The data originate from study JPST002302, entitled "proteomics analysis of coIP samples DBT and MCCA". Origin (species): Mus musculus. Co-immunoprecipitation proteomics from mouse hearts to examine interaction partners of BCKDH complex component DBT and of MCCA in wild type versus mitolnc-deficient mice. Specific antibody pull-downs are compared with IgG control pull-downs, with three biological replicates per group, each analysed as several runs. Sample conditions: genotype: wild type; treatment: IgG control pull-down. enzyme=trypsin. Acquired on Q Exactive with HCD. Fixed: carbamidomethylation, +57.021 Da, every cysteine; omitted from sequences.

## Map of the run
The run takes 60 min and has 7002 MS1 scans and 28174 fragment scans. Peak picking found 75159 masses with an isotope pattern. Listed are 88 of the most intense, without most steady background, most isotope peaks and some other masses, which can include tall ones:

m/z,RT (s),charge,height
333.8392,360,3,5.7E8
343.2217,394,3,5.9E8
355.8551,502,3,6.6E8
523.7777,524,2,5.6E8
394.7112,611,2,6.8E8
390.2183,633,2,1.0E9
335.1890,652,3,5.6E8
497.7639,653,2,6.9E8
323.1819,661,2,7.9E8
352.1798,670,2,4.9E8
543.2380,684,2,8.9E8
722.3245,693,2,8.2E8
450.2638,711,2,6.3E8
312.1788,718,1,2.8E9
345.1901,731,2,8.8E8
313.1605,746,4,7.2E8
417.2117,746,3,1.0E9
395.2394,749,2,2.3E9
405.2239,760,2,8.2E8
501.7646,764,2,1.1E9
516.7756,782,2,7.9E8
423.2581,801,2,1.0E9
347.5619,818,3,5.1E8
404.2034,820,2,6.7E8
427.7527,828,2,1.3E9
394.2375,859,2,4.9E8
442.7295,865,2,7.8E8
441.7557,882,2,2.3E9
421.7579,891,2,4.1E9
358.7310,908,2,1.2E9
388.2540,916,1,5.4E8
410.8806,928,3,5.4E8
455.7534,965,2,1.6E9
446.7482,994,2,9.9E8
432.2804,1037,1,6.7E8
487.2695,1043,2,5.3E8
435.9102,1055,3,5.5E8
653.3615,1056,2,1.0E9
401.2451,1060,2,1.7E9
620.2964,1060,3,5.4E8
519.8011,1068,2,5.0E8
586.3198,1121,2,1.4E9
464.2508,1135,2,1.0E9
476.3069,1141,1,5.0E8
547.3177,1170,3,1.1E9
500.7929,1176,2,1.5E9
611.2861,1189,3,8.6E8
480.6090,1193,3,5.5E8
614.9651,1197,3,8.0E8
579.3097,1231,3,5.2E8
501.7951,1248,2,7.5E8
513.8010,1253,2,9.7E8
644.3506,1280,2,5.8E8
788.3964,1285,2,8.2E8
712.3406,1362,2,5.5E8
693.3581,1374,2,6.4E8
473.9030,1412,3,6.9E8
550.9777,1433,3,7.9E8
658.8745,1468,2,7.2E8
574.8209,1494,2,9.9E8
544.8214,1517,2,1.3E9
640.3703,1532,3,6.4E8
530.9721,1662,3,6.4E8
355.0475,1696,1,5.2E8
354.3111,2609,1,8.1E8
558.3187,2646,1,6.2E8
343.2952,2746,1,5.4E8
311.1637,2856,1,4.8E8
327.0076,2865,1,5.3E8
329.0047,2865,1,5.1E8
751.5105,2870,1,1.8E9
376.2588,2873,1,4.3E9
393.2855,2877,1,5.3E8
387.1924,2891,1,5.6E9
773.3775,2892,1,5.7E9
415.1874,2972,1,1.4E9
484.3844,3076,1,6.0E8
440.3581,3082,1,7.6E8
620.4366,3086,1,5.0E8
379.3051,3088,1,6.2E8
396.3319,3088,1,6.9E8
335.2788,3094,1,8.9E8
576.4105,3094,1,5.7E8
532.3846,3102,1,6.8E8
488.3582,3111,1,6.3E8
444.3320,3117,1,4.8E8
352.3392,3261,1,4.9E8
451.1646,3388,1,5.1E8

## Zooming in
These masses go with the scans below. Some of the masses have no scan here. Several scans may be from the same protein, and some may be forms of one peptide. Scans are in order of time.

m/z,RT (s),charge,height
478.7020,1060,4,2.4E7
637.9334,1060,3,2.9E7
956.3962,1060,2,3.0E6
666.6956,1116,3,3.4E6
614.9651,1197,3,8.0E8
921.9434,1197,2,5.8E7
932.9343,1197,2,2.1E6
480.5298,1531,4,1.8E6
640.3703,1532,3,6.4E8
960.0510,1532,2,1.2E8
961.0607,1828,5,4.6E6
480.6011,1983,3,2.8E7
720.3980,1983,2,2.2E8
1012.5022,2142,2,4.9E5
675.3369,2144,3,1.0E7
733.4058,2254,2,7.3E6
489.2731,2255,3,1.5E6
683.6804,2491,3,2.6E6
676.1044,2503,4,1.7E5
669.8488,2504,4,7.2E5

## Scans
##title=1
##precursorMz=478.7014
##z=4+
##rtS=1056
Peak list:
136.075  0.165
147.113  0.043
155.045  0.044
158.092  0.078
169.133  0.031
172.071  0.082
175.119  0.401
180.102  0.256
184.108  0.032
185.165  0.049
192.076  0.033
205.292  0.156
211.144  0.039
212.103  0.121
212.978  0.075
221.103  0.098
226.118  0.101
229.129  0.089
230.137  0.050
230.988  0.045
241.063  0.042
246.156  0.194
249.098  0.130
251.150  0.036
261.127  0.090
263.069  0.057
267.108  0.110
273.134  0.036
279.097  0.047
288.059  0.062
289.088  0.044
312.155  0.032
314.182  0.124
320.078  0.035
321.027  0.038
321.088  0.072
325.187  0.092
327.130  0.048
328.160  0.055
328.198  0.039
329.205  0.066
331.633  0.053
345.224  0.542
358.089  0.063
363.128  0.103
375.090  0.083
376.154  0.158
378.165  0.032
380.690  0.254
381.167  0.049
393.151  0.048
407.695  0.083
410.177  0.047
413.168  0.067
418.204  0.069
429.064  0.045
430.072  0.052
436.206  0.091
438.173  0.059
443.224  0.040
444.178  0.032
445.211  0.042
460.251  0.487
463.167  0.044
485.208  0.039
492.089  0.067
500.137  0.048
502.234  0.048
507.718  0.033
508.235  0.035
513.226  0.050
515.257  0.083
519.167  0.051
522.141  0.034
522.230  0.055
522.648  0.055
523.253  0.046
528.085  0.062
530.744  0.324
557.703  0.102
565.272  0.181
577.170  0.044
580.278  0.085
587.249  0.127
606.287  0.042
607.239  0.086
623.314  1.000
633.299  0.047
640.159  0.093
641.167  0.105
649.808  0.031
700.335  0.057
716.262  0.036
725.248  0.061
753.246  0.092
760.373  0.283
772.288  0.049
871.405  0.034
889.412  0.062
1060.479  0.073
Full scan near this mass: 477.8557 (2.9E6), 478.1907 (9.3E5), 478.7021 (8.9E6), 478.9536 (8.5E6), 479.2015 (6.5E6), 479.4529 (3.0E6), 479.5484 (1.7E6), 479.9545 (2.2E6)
What each peak is:
175.119: y1
246.156: y2
345.224: y3
460.251: y4
623.314: y5
760.373: y6
380.690: y6++
889.412: y7
445.211: y7++
502.234: y8++
1060.479: y9
530.744: y9++
580.278: y10++
261.127: b2
429.064: b3
640.159: b5
753.246: b6
158.092: y1-NH3
229.129: y2-NH3
328.198: y3-NH3
443.224: y4-NH3
606.287: y5-NH3
871.405: y7-H2O
436.206: y7-H2O++
522.230: y9-NH3++
725.248: a6
172.071: internal GN
184.108: internal PN-CO
212.103: internal PN
249.098: internal EH-H2O
267.108: internal EH
279.097: internal YD
325.187: internal PNI
378.165: internal YDV
438.173: internal GNEH
136.075: imm Y
Candidate: IM(ox)DPNIVGNEHYDVAR plus an iron(III) ion in place of three protons (+52.911 Da), site not determined
Confidence: 0.90
Not ruled out: nothing close

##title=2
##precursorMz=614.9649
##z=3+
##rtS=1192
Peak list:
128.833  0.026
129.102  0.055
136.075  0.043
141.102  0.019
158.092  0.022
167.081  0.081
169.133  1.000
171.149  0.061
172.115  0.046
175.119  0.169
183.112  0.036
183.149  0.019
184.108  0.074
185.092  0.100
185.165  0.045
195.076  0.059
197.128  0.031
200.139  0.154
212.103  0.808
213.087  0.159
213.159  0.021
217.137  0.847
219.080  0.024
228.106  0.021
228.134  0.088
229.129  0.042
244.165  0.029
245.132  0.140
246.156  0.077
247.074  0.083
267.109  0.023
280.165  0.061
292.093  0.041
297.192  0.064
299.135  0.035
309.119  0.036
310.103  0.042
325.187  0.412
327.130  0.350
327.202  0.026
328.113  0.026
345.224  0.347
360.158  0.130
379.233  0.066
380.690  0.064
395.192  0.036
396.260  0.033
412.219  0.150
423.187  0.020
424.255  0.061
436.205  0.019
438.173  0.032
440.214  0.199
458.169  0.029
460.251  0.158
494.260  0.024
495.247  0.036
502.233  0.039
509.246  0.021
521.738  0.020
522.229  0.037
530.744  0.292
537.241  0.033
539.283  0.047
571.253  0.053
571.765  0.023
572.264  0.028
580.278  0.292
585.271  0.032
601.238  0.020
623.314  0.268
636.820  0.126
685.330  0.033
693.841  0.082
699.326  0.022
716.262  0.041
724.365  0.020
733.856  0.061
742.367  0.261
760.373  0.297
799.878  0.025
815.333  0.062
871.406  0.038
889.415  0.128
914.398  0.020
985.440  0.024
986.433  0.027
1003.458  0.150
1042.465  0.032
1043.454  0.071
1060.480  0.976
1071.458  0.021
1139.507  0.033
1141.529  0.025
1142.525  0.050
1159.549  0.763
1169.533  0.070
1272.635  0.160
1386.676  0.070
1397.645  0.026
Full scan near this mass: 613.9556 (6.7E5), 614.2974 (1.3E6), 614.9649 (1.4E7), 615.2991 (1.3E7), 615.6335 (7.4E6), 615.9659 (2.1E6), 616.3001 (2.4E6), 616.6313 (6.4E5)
Relative to scan 1, the neutral mass is about 68.90 Da lighter. Recurring here: that scan's y5, y6, y6++, y7, y8++, y9, y9++ and y10++. Moved by the same mass: that scan's b3 to 360.158, b5 to 571.253.
What each peak is:
175.119: y1
246.156: y2
345.224: y3
460.251: y4
623.314: y5
760.373: y6
380.690: y6++
889.415: y7
1003.458: y8
502.233: y8++
1060.480: y9
530.744: y9++
1159.549: y10
580.278: y10++
1272.635: y11
636.820: y11++
1386.676: y12
693.841: y12++
742.367: y13++
495.247: y13+++
799.878: y14++
245.132: b2
360.158: b3
571.253: b5
158.092: y1-NH3
229.129: y2-NH3
871.406: y7-H2O
436.205: y7-H2O++
985.440: y8-H2O
986.433: y8-NH3
1042.465: y9-H2O
1043.454: y9-NH3
521.738: y9-H2O++
522.229: y9-NH3++
1141.529: y10-H2O
1142.525: y10-NH3
571.765: y10-NH3++
685.330: y12-NH3++
733.856: y13-NH3++
217.137: a2
184.108: internal PN-CO
185.092: internal DP-CO
185.165: internal IV-CO
200.139: internal NI-CO
212.103: internal PN
213.087: internal DP
213.159: internal IV
219.080: internal MD-CO
228.134: internal NI
247.074: internal MD
267.109: internal EH
325.187: internal PNI
327.130: internal DPN
327.202: internal NIV
424.255: internal PNIV
438.173: internal GNEH
440.214: internal DPNI
458.169: internal MDPN
136.075: imm Y
572.264: y10-NH3++ isotope
Candidate: IMDPNIVGNEHYDVAR
Confidence: 0.99
Not ruled out: nothing close

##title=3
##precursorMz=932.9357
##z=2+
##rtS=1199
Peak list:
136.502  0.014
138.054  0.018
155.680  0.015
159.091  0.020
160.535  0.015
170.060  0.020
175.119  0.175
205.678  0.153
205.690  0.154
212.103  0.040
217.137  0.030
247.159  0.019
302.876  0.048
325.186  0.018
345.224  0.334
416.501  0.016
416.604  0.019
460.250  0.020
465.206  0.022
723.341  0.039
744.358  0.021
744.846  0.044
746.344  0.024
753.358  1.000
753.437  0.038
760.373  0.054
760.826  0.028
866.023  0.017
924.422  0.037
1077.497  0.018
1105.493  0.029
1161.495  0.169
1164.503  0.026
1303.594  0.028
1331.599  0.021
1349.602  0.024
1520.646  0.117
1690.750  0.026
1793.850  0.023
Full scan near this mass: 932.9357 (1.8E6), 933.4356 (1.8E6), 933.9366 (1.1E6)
What each peak is:
175.119: y1
345.224: y3
460.250: y4
760.373: y6
1105.493: b10
1520.646: b13
760.826: b13++
1690.750: b15
217.137: a2
1077.497: a10
924.422: p-NH3++
325.186: internal PNI
Candidate: IMDPNIVGNEHYDVAR, carrying a sodium ion in place of a proton (+21.982 Da) at an undetermined site
Confidence: 0.40
Not ruled out: something unlisted, 0.60

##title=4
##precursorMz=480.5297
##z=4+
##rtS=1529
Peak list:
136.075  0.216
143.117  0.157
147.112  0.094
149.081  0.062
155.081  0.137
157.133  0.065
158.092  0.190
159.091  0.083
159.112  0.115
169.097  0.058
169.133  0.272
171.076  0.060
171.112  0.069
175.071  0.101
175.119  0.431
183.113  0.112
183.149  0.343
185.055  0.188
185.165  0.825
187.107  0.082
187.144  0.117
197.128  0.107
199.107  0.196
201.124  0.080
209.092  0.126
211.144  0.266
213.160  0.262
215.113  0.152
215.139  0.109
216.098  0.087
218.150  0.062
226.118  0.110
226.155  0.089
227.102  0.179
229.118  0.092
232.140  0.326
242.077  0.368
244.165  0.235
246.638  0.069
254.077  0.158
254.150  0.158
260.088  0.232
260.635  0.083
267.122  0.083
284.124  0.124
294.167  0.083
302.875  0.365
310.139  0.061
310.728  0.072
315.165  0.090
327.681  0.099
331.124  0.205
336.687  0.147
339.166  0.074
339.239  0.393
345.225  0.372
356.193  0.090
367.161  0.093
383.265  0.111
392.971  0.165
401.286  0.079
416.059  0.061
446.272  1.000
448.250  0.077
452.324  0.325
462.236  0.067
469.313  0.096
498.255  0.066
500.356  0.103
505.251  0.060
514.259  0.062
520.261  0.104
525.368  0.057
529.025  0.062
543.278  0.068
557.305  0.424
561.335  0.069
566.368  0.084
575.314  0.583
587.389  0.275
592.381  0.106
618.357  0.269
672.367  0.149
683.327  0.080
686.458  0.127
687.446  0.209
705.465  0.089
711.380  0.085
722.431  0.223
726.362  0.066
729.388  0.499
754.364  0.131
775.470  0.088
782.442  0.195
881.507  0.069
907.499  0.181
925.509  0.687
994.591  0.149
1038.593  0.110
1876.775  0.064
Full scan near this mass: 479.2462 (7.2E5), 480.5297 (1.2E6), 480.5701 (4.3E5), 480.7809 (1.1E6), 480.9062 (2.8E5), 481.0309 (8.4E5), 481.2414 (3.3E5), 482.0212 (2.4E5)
What each peak is:
175.119: y1
232.140: y2
345.225: y3
446.272: y4
575.314: y5
672.367: y6
336.687: y6++
729.388: y7
925.509: y9
1038.593: y10
213.160: b2
543.278: b6
881.507: b9
994.591: b10
158.092: y1-NH3
215.113: y2-NH3
557.305: y5-H2O
327.681: y6-H2O++
711.380: y7-H2O
356.193: y7-H2O++
907.499: y9-H2O
185.165: a2
216.098: internal SGA
226.118: internal GAP
242.077: internal DSG-H2O
254.150: internal PVG
260.088: internal DSG
284.124: internal GPE
331.124: internal DSGA
339.239: internal PIK
452.324: internal PIKI
498.255: internal PETLG
Candidate: VLDSGAPIKIPVGPETLGR
Confidence: 0.99
Not ruled out: nothing close

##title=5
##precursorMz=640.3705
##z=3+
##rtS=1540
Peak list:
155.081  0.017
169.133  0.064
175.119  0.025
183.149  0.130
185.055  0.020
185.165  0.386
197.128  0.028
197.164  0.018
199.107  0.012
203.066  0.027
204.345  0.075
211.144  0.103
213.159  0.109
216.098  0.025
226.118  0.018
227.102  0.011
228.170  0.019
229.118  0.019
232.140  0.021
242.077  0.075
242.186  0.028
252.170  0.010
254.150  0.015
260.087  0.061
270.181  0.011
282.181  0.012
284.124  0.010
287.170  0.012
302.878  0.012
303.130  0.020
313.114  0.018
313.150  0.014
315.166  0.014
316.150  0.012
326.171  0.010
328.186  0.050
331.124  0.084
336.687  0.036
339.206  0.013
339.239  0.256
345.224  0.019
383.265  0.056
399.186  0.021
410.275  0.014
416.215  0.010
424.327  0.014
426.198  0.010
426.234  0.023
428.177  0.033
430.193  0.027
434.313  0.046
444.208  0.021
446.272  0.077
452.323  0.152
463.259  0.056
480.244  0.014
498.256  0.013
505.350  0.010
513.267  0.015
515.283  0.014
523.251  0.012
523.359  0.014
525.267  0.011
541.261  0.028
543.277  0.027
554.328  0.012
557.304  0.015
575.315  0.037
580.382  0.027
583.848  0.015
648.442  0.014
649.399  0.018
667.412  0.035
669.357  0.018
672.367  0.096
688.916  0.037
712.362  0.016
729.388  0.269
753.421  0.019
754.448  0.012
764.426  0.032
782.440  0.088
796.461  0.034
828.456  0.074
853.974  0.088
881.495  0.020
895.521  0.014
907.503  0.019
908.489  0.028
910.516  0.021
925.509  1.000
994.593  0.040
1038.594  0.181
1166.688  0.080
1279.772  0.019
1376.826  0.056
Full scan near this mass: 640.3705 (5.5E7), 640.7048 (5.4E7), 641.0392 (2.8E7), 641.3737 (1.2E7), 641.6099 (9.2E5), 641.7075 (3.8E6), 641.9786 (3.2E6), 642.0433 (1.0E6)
The same neutral mass as scan 4, in a different charge state and at about the same time. Recurring here: that scan's y3, y4, y5, y6, y6++, y7, y9 and y10.
What each peak is:
175.119: y1
232.140: y2
345.224: y3
446.272: y4
575.315: y5
672.367: y6
336.687: y6++
729.388: y7
828.456: y8
925.509: y9
463.259: y9++
1038.594: y10
1166.688: y11
583.848: y11++
1279.772: y12
1376.826: y13
688.916: y13++
796.461: y16++
853.974: y17++
910.516: y18++
213.159: b2
328.186: b3
543.277: b6
994.593: b10
557.304: y5-H2O
712.362: y7-NH3
907.503: y9-H2O
908.489: y9-NH3
525.267: b6-H2O
185.165: a2
515.283: a6
155.081: internal GP
169.133: internal PV-CO
183.149: internal PI-CO
185.055: internal DS-H2O
197.128: internal PV
199.107: internal PE-CO
203.066: internal DS
211.144: internal PI
216.098: internal SGA
226.118: internal GAP
227.102: internal PE
229.118: internal LD
242.077: internal DSG-H2O
242.186: internal IK
254.150: internal PVG
260.087: internal DSG
282.181: internal API
284.124: internal GPE
313.150: internal SGAP
316.150: internal LDS
331.124: internal DSGA
339.239: internal PIK
410.275: internal APIK
452.323: internal PIKI
480.244: internal PVGPE
498.256: internal PETLG
648.442: internal PIKIPV
Candidate: VLDSGAPIKIPVGPETLGR
Confidence: 0.99
Not ruled out: nothing close

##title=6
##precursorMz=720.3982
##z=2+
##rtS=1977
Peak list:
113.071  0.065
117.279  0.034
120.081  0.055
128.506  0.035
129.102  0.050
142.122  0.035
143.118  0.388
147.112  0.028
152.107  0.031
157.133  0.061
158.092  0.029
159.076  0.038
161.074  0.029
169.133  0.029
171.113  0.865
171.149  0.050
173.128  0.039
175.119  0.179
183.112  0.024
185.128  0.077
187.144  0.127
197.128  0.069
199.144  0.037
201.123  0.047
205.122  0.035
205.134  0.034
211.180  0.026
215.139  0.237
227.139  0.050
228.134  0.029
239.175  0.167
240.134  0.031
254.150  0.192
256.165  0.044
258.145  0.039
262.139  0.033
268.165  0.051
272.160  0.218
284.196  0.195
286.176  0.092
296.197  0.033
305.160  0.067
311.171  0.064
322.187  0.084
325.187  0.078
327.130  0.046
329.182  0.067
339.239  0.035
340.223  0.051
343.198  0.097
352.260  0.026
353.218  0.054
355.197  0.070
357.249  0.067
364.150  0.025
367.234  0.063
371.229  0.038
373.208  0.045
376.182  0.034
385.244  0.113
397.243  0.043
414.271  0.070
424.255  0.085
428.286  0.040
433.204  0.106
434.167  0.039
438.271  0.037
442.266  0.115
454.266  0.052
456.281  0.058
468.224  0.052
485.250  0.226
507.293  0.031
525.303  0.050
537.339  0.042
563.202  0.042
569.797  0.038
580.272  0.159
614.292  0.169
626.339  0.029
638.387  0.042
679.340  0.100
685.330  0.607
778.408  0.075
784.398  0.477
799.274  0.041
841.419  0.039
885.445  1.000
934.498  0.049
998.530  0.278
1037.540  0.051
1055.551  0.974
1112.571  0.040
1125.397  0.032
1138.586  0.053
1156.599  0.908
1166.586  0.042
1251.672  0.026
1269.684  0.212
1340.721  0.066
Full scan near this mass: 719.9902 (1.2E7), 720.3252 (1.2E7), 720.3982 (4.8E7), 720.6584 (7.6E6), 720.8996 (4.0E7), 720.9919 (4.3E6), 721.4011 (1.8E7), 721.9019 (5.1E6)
What each peak is:
175.119: y1
322.187: y2
485.250: y3
614.292: y4
685.330: y5
784.398: y6
885.445: y7
998.530: y8
1055.551: y9
1156.599: y10
1269.684: y11
1340.721: y12
171.113: b2
284.196: b3
385.244: b4
442.266: b5
158.092: y1-NH3
305.160: y2-NH3
468.224: y3-NH3
1037.540: y9-H2O
1138.586: y10-H2O
569.797: y10-H2O++
1251.672: y11-H2O
626.339: y11-H2O++
367.234: b4-H2O
424.255: b5-H2O
537.339: b6-H2O
638.387: b7-H2O
143.118: a2
357.249: a4
414.271: a5
157.133: internal AL-CO
159.076: internal TG
173.128: internal TV-CO
183.112: internal TV-H2O
185.128: internal AL
187.144: internal LT-CO
197.128: internal LT-H2O
201.123: internal TV
215.139: internal LT
254.150: internal LTG-H2O
268.165: internal ALT-H2O
272.160: internal LTG
286.176: internal ALT
343.198: internal ALTG
364.150: internal AEY
371.229: internal GLTV
373.208: internal TGLT
120.081: imm F
Candidate: VALTGLTVAEYFR
Confidence: 0.99
Not ruled out: nothing close

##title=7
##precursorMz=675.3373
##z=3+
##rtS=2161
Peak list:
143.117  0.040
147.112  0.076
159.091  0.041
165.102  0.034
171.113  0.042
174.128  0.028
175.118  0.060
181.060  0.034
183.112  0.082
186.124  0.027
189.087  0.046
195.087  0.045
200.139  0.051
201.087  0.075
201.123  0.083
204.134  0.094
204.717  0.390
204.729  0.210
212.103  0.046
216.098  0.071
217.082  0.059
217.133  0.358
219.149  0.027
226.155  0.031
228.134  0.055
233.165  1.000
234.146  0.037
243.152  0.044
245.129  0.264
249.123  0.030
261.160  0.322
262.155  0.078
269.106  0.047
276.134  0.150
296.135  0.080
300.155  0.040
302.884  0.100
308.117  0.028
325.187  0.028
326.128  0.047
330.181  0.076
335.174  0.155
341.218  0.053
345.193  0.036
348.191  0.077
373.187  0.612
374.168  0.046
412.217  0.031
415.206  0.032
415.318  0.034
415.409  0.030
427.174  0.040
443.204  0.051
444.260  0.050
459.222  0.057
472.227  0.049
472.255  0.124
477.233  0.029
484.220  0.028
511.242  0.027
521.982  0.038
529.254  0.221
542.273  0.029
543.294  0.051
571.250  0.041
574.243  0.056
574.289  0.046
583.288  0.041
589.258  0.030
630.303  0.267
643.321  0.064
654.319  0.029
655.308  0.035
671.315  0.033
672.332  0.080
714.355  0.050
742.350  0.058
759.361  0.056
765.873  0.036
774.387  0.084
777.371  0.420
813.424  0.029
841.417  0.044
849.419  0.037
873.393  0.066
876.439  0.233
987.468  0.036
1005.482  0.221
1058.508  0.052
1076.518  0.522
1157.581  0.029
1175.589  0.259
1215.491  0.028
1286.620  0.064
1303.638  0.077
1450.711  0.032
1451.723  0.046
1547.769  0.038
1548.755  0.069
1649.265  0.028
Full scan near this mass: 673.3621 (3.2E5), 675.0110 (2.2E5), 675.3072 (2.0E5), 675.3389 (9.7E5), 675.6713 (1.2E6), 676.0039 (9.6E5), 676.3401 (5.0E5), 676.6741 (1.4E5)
What each peak is:
147.112: y1
204.134: y2
335.174: y3
529.254: y5
630.303: y6
777.371: y7
876.439: y8
1005.482: y9
1076.518: y10
1175.589: y11
1303.638: y12
1450.711: y13
1547.769: y14
774.387: y14++
261.160: b2
348.191: b3
477.233: b4
574.289: b5
849.419: b7
186.124: y2-H2O
759.361: y7-H2O
987.468: y9-H2O
1058.508: y10-H2O
1157.581: y11-H2O
1286.620: y12-NH3
643.321: y12-H2O++
765.873: y14-NH3++
243.152: b2-H2O
330.181: b3-H2O
459.222: b4-H2O
233.165: a2
143.117: internal VA-CO
171.113: internal VA
183.112: internal LS-H2O
189.087: internal SQ(deam)-CO
195.087: internal GH
200.139: internal QV-CO
201.087: internal AE
201.123: internal LS
217.082: internal SQ(deam)
217.133: internal PF-CO
228.134: internal QV
245.129: internal PF
249.123: internal FT
269.106: internal HM
276.134: internal FQ
296.135: internal TGH
300.155: internal VAE
326.128: internal GHM
373.187: internal PFQ
374.168: internal Q(deam)PF
427.174: internal TGHM
443.204: internal FTGH
472.255: internal PFQV
543.294: internal PFQVA
672.332: internal PFQVAE
1451.723: y13 isotope
Candidate: FLSQ(deam)PFQVAEVFTGHMGK
Confidence: 0.99
Not ruled out: nothing close

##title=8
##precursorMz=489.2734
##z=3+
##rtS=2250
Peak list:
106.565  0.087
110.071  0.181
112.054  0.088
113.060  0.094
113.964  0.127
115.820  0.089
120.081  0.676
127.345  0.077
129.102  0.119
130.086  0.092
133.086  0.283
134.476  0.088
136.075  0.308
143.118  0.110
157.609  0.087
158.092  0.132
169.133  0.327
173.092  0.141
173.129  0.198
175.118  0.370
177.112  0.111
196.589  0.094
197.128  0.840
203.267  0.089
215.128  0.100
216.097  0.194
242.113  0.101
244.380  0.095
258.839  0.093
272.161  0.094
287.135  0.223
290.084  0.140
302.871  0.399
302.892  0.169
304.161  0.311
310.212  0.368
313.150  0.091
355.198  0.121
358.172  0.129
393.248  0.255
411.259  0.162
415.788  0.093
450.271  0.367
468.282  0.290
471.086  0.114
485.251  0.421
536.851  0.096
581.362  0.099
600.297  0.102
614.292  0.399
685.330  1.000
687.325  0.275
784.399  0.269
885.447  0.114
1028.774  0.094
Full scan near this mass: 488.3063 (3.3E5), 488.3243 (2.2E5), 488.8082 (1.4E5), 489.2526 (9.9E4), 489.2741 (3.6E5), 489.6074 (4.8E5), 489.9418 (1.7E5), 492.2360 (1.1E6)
Compared with scan 6, the neutral mass is about 26.02 Da heavier. Shared peaks include that scan's y1, y3, y4, y5, y6 and y7. Shifted by that mass: that scan's b2 to 197.128, b3 to 310.212, b4 to 411.259, b5 to 468.282.
What each peak is:
175.118: y1
485.251: y3
614.292: y4
685.330: y5
784.399: y6
885.447: y7
197.128: b2
310.212: b3
411.259: b4
468.282: b5
581.362: b6
158.092: y1-NH3
393.248: b4-H2O
450.271: b5-H2O
169.133: a2
272.161: internal LTG
120.081: imm F
136.075: imm Y
Candidate: (+26)-VALTGLTVAEYFR
Confidence: 0.90
Not ruled out: nothing close

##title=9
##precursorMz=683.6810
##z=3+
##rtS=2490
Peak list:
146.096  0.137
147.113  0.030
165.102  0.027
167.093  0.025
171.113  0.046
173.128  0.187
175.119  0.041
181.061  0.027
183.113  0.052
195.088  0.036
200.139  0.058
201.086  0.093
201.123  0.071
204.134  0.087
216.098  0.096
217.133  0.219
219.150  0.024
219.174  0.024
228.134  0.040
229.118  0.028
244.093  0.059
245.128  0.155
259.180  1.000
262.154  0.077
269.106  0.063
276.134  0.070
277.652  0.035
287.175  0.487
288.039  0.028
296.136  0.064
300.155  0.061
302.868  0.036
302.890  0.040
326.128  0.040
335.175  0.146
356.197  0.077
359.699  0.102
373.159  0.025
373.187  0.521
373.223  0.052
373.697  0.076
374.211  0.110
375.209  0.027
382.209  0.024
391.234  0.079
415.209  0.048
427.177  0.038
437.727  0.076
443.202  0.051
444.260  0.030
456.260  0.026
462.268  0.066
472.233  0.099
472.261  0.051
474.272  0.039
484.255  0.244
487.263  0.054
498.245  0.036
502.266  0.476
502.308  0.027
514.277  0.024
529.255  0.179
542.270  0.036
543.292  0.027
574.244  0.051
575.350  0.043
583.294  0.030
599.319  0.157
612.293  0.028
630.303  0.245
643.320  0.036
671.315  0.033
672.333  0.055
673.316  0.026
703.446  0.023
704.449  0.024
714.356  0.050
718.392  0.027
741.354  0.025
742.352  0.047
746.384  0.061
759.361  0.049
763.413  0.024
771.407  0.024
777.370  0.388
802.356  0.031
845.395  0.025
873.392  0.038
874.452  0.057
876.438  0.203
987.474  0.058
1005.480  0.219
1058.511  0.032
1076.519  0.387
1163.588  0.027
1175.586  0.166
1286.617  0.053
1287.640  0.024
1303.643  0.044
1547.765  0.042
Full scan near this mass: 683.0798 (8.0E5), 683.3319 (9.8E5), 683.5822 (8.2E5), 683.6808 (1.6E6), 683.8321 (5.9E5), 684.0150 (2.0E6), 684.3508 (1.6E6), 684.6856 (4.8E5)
Relative to scan 7, this peptide measures about 25.03 Da heavier. The peaks in common include that scan's y6, y7, y8, y9, y10, y11, y12 and y14. Shifted by that mass: that scan's b4 to 502.266, b5 to 599.319, b7 to 874.452.
What each peak is:
147.113: y1
204.134: y2
335.175: y3
472.233: y4
529.255: y5
630.303: y6
777.370: y7
876.438: y8
1005.480: y9
1076.519: y10
1175.586: y11
1303.643: y12
1547.765: y14
287.175: b2
502.266: b4
599.319: b5
746.384: b6
874.452: b7
612.293: y6-H2O
759.361: y7-H2O
987.474: y9-H2O
1058.511: y10-H2O
1286.617: y12-NH3
643.320: y12-H2O++
356.197: b3-H2O
484.255: b4-H2O
146.096: a1
259.180: a2
474.272: a4
718.392: a6
167.093: internal GH-CO
171.113: internal VA
173.128: internal LS-CO
183.113: internal LS-H2O
195.088: internal GH
200.139: internal QV-CO
201.086: internal AE
201.123: internal LS
216.098: internal SQ
217.133: internal PF-CO
228.134: internal QV
229.118: internal EV
245.128: internal PF
269.106: internal HM
276.134: internal FQ
296.136: internal TGH
300.155: internal VAE
326.128: internal GHM
373.187: internal QPF
427.177: internal TGHM
443.202: internal FTGH
543.292: internal PFQVA
672.333: internal PFQVAE
Candidate: (+26)-FLSQPFQVAEVFTGHMGK
Confidence: 0.90
Not ruled out: nothing close

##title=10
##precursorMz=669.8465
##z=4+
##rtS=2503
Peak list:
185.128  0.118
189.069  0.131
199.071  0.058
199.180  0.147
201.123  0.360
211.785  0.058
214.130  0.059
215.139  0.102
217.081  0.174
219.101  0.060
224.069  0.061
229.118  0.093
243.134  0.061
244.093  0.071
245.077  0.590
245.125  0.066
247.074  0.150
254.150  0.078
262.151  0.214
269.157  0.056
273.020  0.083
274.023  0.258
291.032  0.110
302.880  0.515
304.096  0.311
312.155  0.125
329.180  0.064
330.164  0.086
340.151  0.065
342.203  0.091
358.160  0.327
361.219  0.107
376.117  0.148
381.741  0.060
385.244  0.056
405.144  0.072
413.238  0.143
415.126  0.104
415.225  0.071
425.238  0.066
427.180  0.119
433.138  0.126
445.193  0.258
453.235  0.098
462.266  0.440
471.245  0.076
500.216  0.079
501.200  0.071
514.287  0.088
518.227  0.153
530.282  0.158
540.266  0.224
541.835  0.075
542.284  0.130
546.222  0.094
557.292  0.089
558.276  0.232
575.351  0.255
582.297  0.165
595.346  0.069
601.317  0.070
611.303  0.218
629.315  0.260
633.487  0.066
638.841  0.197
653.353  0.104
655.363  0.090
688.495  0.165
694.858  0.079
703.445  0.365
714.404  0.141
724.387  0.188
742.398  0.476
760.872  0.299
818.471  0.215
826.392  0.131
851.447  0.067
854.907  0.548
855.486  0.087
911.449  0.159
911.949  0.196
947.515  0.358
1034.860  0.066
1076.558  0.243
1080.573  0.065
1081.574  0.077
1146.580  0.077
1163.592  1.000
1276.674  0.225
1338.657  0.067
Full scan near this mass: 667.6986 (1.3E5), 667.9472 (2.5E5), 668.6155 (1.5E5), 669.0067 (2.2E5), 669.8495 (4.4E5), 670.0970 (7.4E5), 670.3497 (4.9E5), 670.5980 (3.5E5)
What each peak is:
262.151: y2
361.219: y3
462.266: y4
575.351: y5
703.445: y6
818.471: y7
947.515: y8
1076.558: y9
1163.592: y10
582.297: y10++
1276.674: y11
638.841: y11++
760.872: y13++
826.392: y14++
854.907: y15++
911.449: y16++
201.123: b2
330.164: b3
445.193: b4
558.276: b5
742.398: b7
855.486: b8
245.125: y2-NH3
312.155: b3-H2O
427.180: b4-H2O
540.266: b5-H2O
653.353: b6-H2O
724.387: b7-H2O
530.282: a5
714.404: a7
185.128: internal IA
189.069: internal GM
199.071: internal SE-H2O
215.139: internal LT
217.081: internal SE
229.118: internal DI
243.134: internal LQ(deam)
245.077: internal Q(deam)D
247.074: internal MD
304.096: internal GMD
342.203: internal DII
358.160: internal LQ(deam)D
376.117: internal MDE
413.238: internal DIIA
433.138: internal GMDE
471.245: internal LQ(deam)DI
911.949: y16++ isotope
Candidate: SLQ(deam)DIIAILGMDELSEEDKLTVSR
Confidence: 0.98
Not ruled out: nothing close

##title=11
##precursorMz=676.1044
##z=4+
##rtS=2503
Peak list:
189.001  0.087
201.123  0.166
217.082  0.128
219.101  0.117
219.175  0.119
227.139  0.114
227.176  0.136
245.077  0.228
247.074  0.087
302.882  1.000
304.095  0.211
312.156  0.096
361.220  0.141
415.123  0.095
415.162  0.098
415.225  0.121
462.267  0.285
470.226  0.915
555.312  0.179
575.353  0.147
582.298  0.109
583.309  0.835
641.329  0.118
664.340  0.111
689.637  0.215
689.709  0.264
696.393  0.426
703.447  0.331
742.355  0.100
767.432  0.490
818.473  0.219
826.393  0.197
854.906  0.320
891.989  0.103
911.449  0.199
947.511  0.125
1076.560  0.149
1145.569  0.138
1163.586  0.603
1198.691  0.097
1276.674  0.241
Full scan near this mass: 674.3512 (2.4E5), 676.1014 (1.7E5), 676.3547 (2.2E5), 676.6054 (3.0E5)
Relative to scan 10, the neutral mass is about 25.03 Da heavier. Recurring here: that scan's y8, y9, y10, y10++, y11, y14++, y15++ and y16++. Shifted by that mass: that scan's b4 to 470.226, b5 to 583.309, b7 to 767.432.
What each peak is:
361.220: y3
462.267: y4
575.353: y5
703.447: y6
818.473: y7
947.511: y8
1076.560: y9
1163.586: y10
582.298: y10++
1276.674: y11
826.393: y14++
854.906: y15++
911.449: y16++
227.139: b2
470.226: b4
583.309: b5
696.393: b6
767.432: b7
1145.569: y10-H2O
555.312: a5
201.123: internal LS
217.082: internal SE
227.176: internal II
245.077: internal DE
247.074: internal MD
304.095: internal GMD
Candidate: (+26)-SLQDIIAILGMDELSEEDKLTVSR
Confidence: 0.90
Not ruled out: nothing close

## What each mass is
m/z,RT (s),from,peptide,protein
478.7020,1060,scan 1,"IM(ox)DPNIVGNEHYDVAR and an iron(III) ion in place of three protons (+52.911 Da), position not fixed by the fragments",Atp5f1b
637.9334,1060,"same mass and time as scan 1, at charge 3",IM(ox)DPNIVGNEHYDVAR with an iron(III) ion in place of three protons (+52.911 Da); the site is not settled,Atp5f1b
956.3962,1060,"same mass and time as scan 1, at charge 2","IM(ox)DPNIVGNEHYDVAR plus an iron(III) ion in place of three protons (+52.911 Da), site not determined",Atp5f1b
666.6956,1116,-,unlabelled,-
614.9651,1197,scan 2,IMDPNIVGNEHYDVAR,Atp5f1b
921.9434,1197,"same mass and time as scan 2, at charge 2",IMDPNIVGNEHYDVAR,Atp5f1b
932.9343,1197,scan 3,"IMDPNIVGNEHYDVAR, carrying a sodium ion in place of a proton (+21.982 Da) at an undetermined site (only a guess)","Atp5f1b, if the peptide is right"
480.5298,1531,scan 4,VLDSGAPIKIPVGPETLGR,Atp5f1b
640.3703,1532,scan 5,VLDSGAPIKIPVGPETLGR,Atp5f1b
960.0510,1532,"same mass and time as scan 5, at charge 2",VLDSGAPIKIPVGPETLGR,Atp5f1b
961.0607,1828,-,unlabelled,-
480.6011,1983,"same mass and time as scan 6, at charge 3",VALTGLTVAEYFR,Atp5f1b
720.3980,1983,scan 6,VALTGLTVAEYFR,Atp5f1b
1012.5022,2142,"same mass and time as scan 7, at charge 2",FLSQ(deam)PFQVAEVFTGHMGK,Atp5f1b
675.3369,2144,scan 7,FLSQ(deam)PFQVAEVFTGHMGK,Atp5f1b
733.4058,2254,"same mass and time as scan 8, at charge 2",(+26)-VALTGLTVAEYFR,Atp5f1b
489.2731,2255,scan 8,(+26)-VALTGLTVAEYFR,Atp5f1b
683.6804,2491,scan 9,(+26)-FLSQPFQVAEVFTGHMGK,Atp5f1b
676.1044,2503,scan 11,(+26)-SLQDIIAILGMDELSEEDKLTVSR,Atp5f1b
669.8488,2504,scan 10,SLQ(deam)DIIAILGMDELSEEDKLTVSR,Atp5f1b

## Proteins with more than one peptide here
- Scans 1, 2, 4, 5, 6, 7, 8, 9, 10 and 11: 5 peptides of ATP synthase F(1) complex catalytic subunit beta, mitochondrial (Atp5f1b, P56480). These scans cover residues 125-143, 282-294, 407-422, 433-456 and 463-480 of its 529 residues. Scan 3 may belong here too.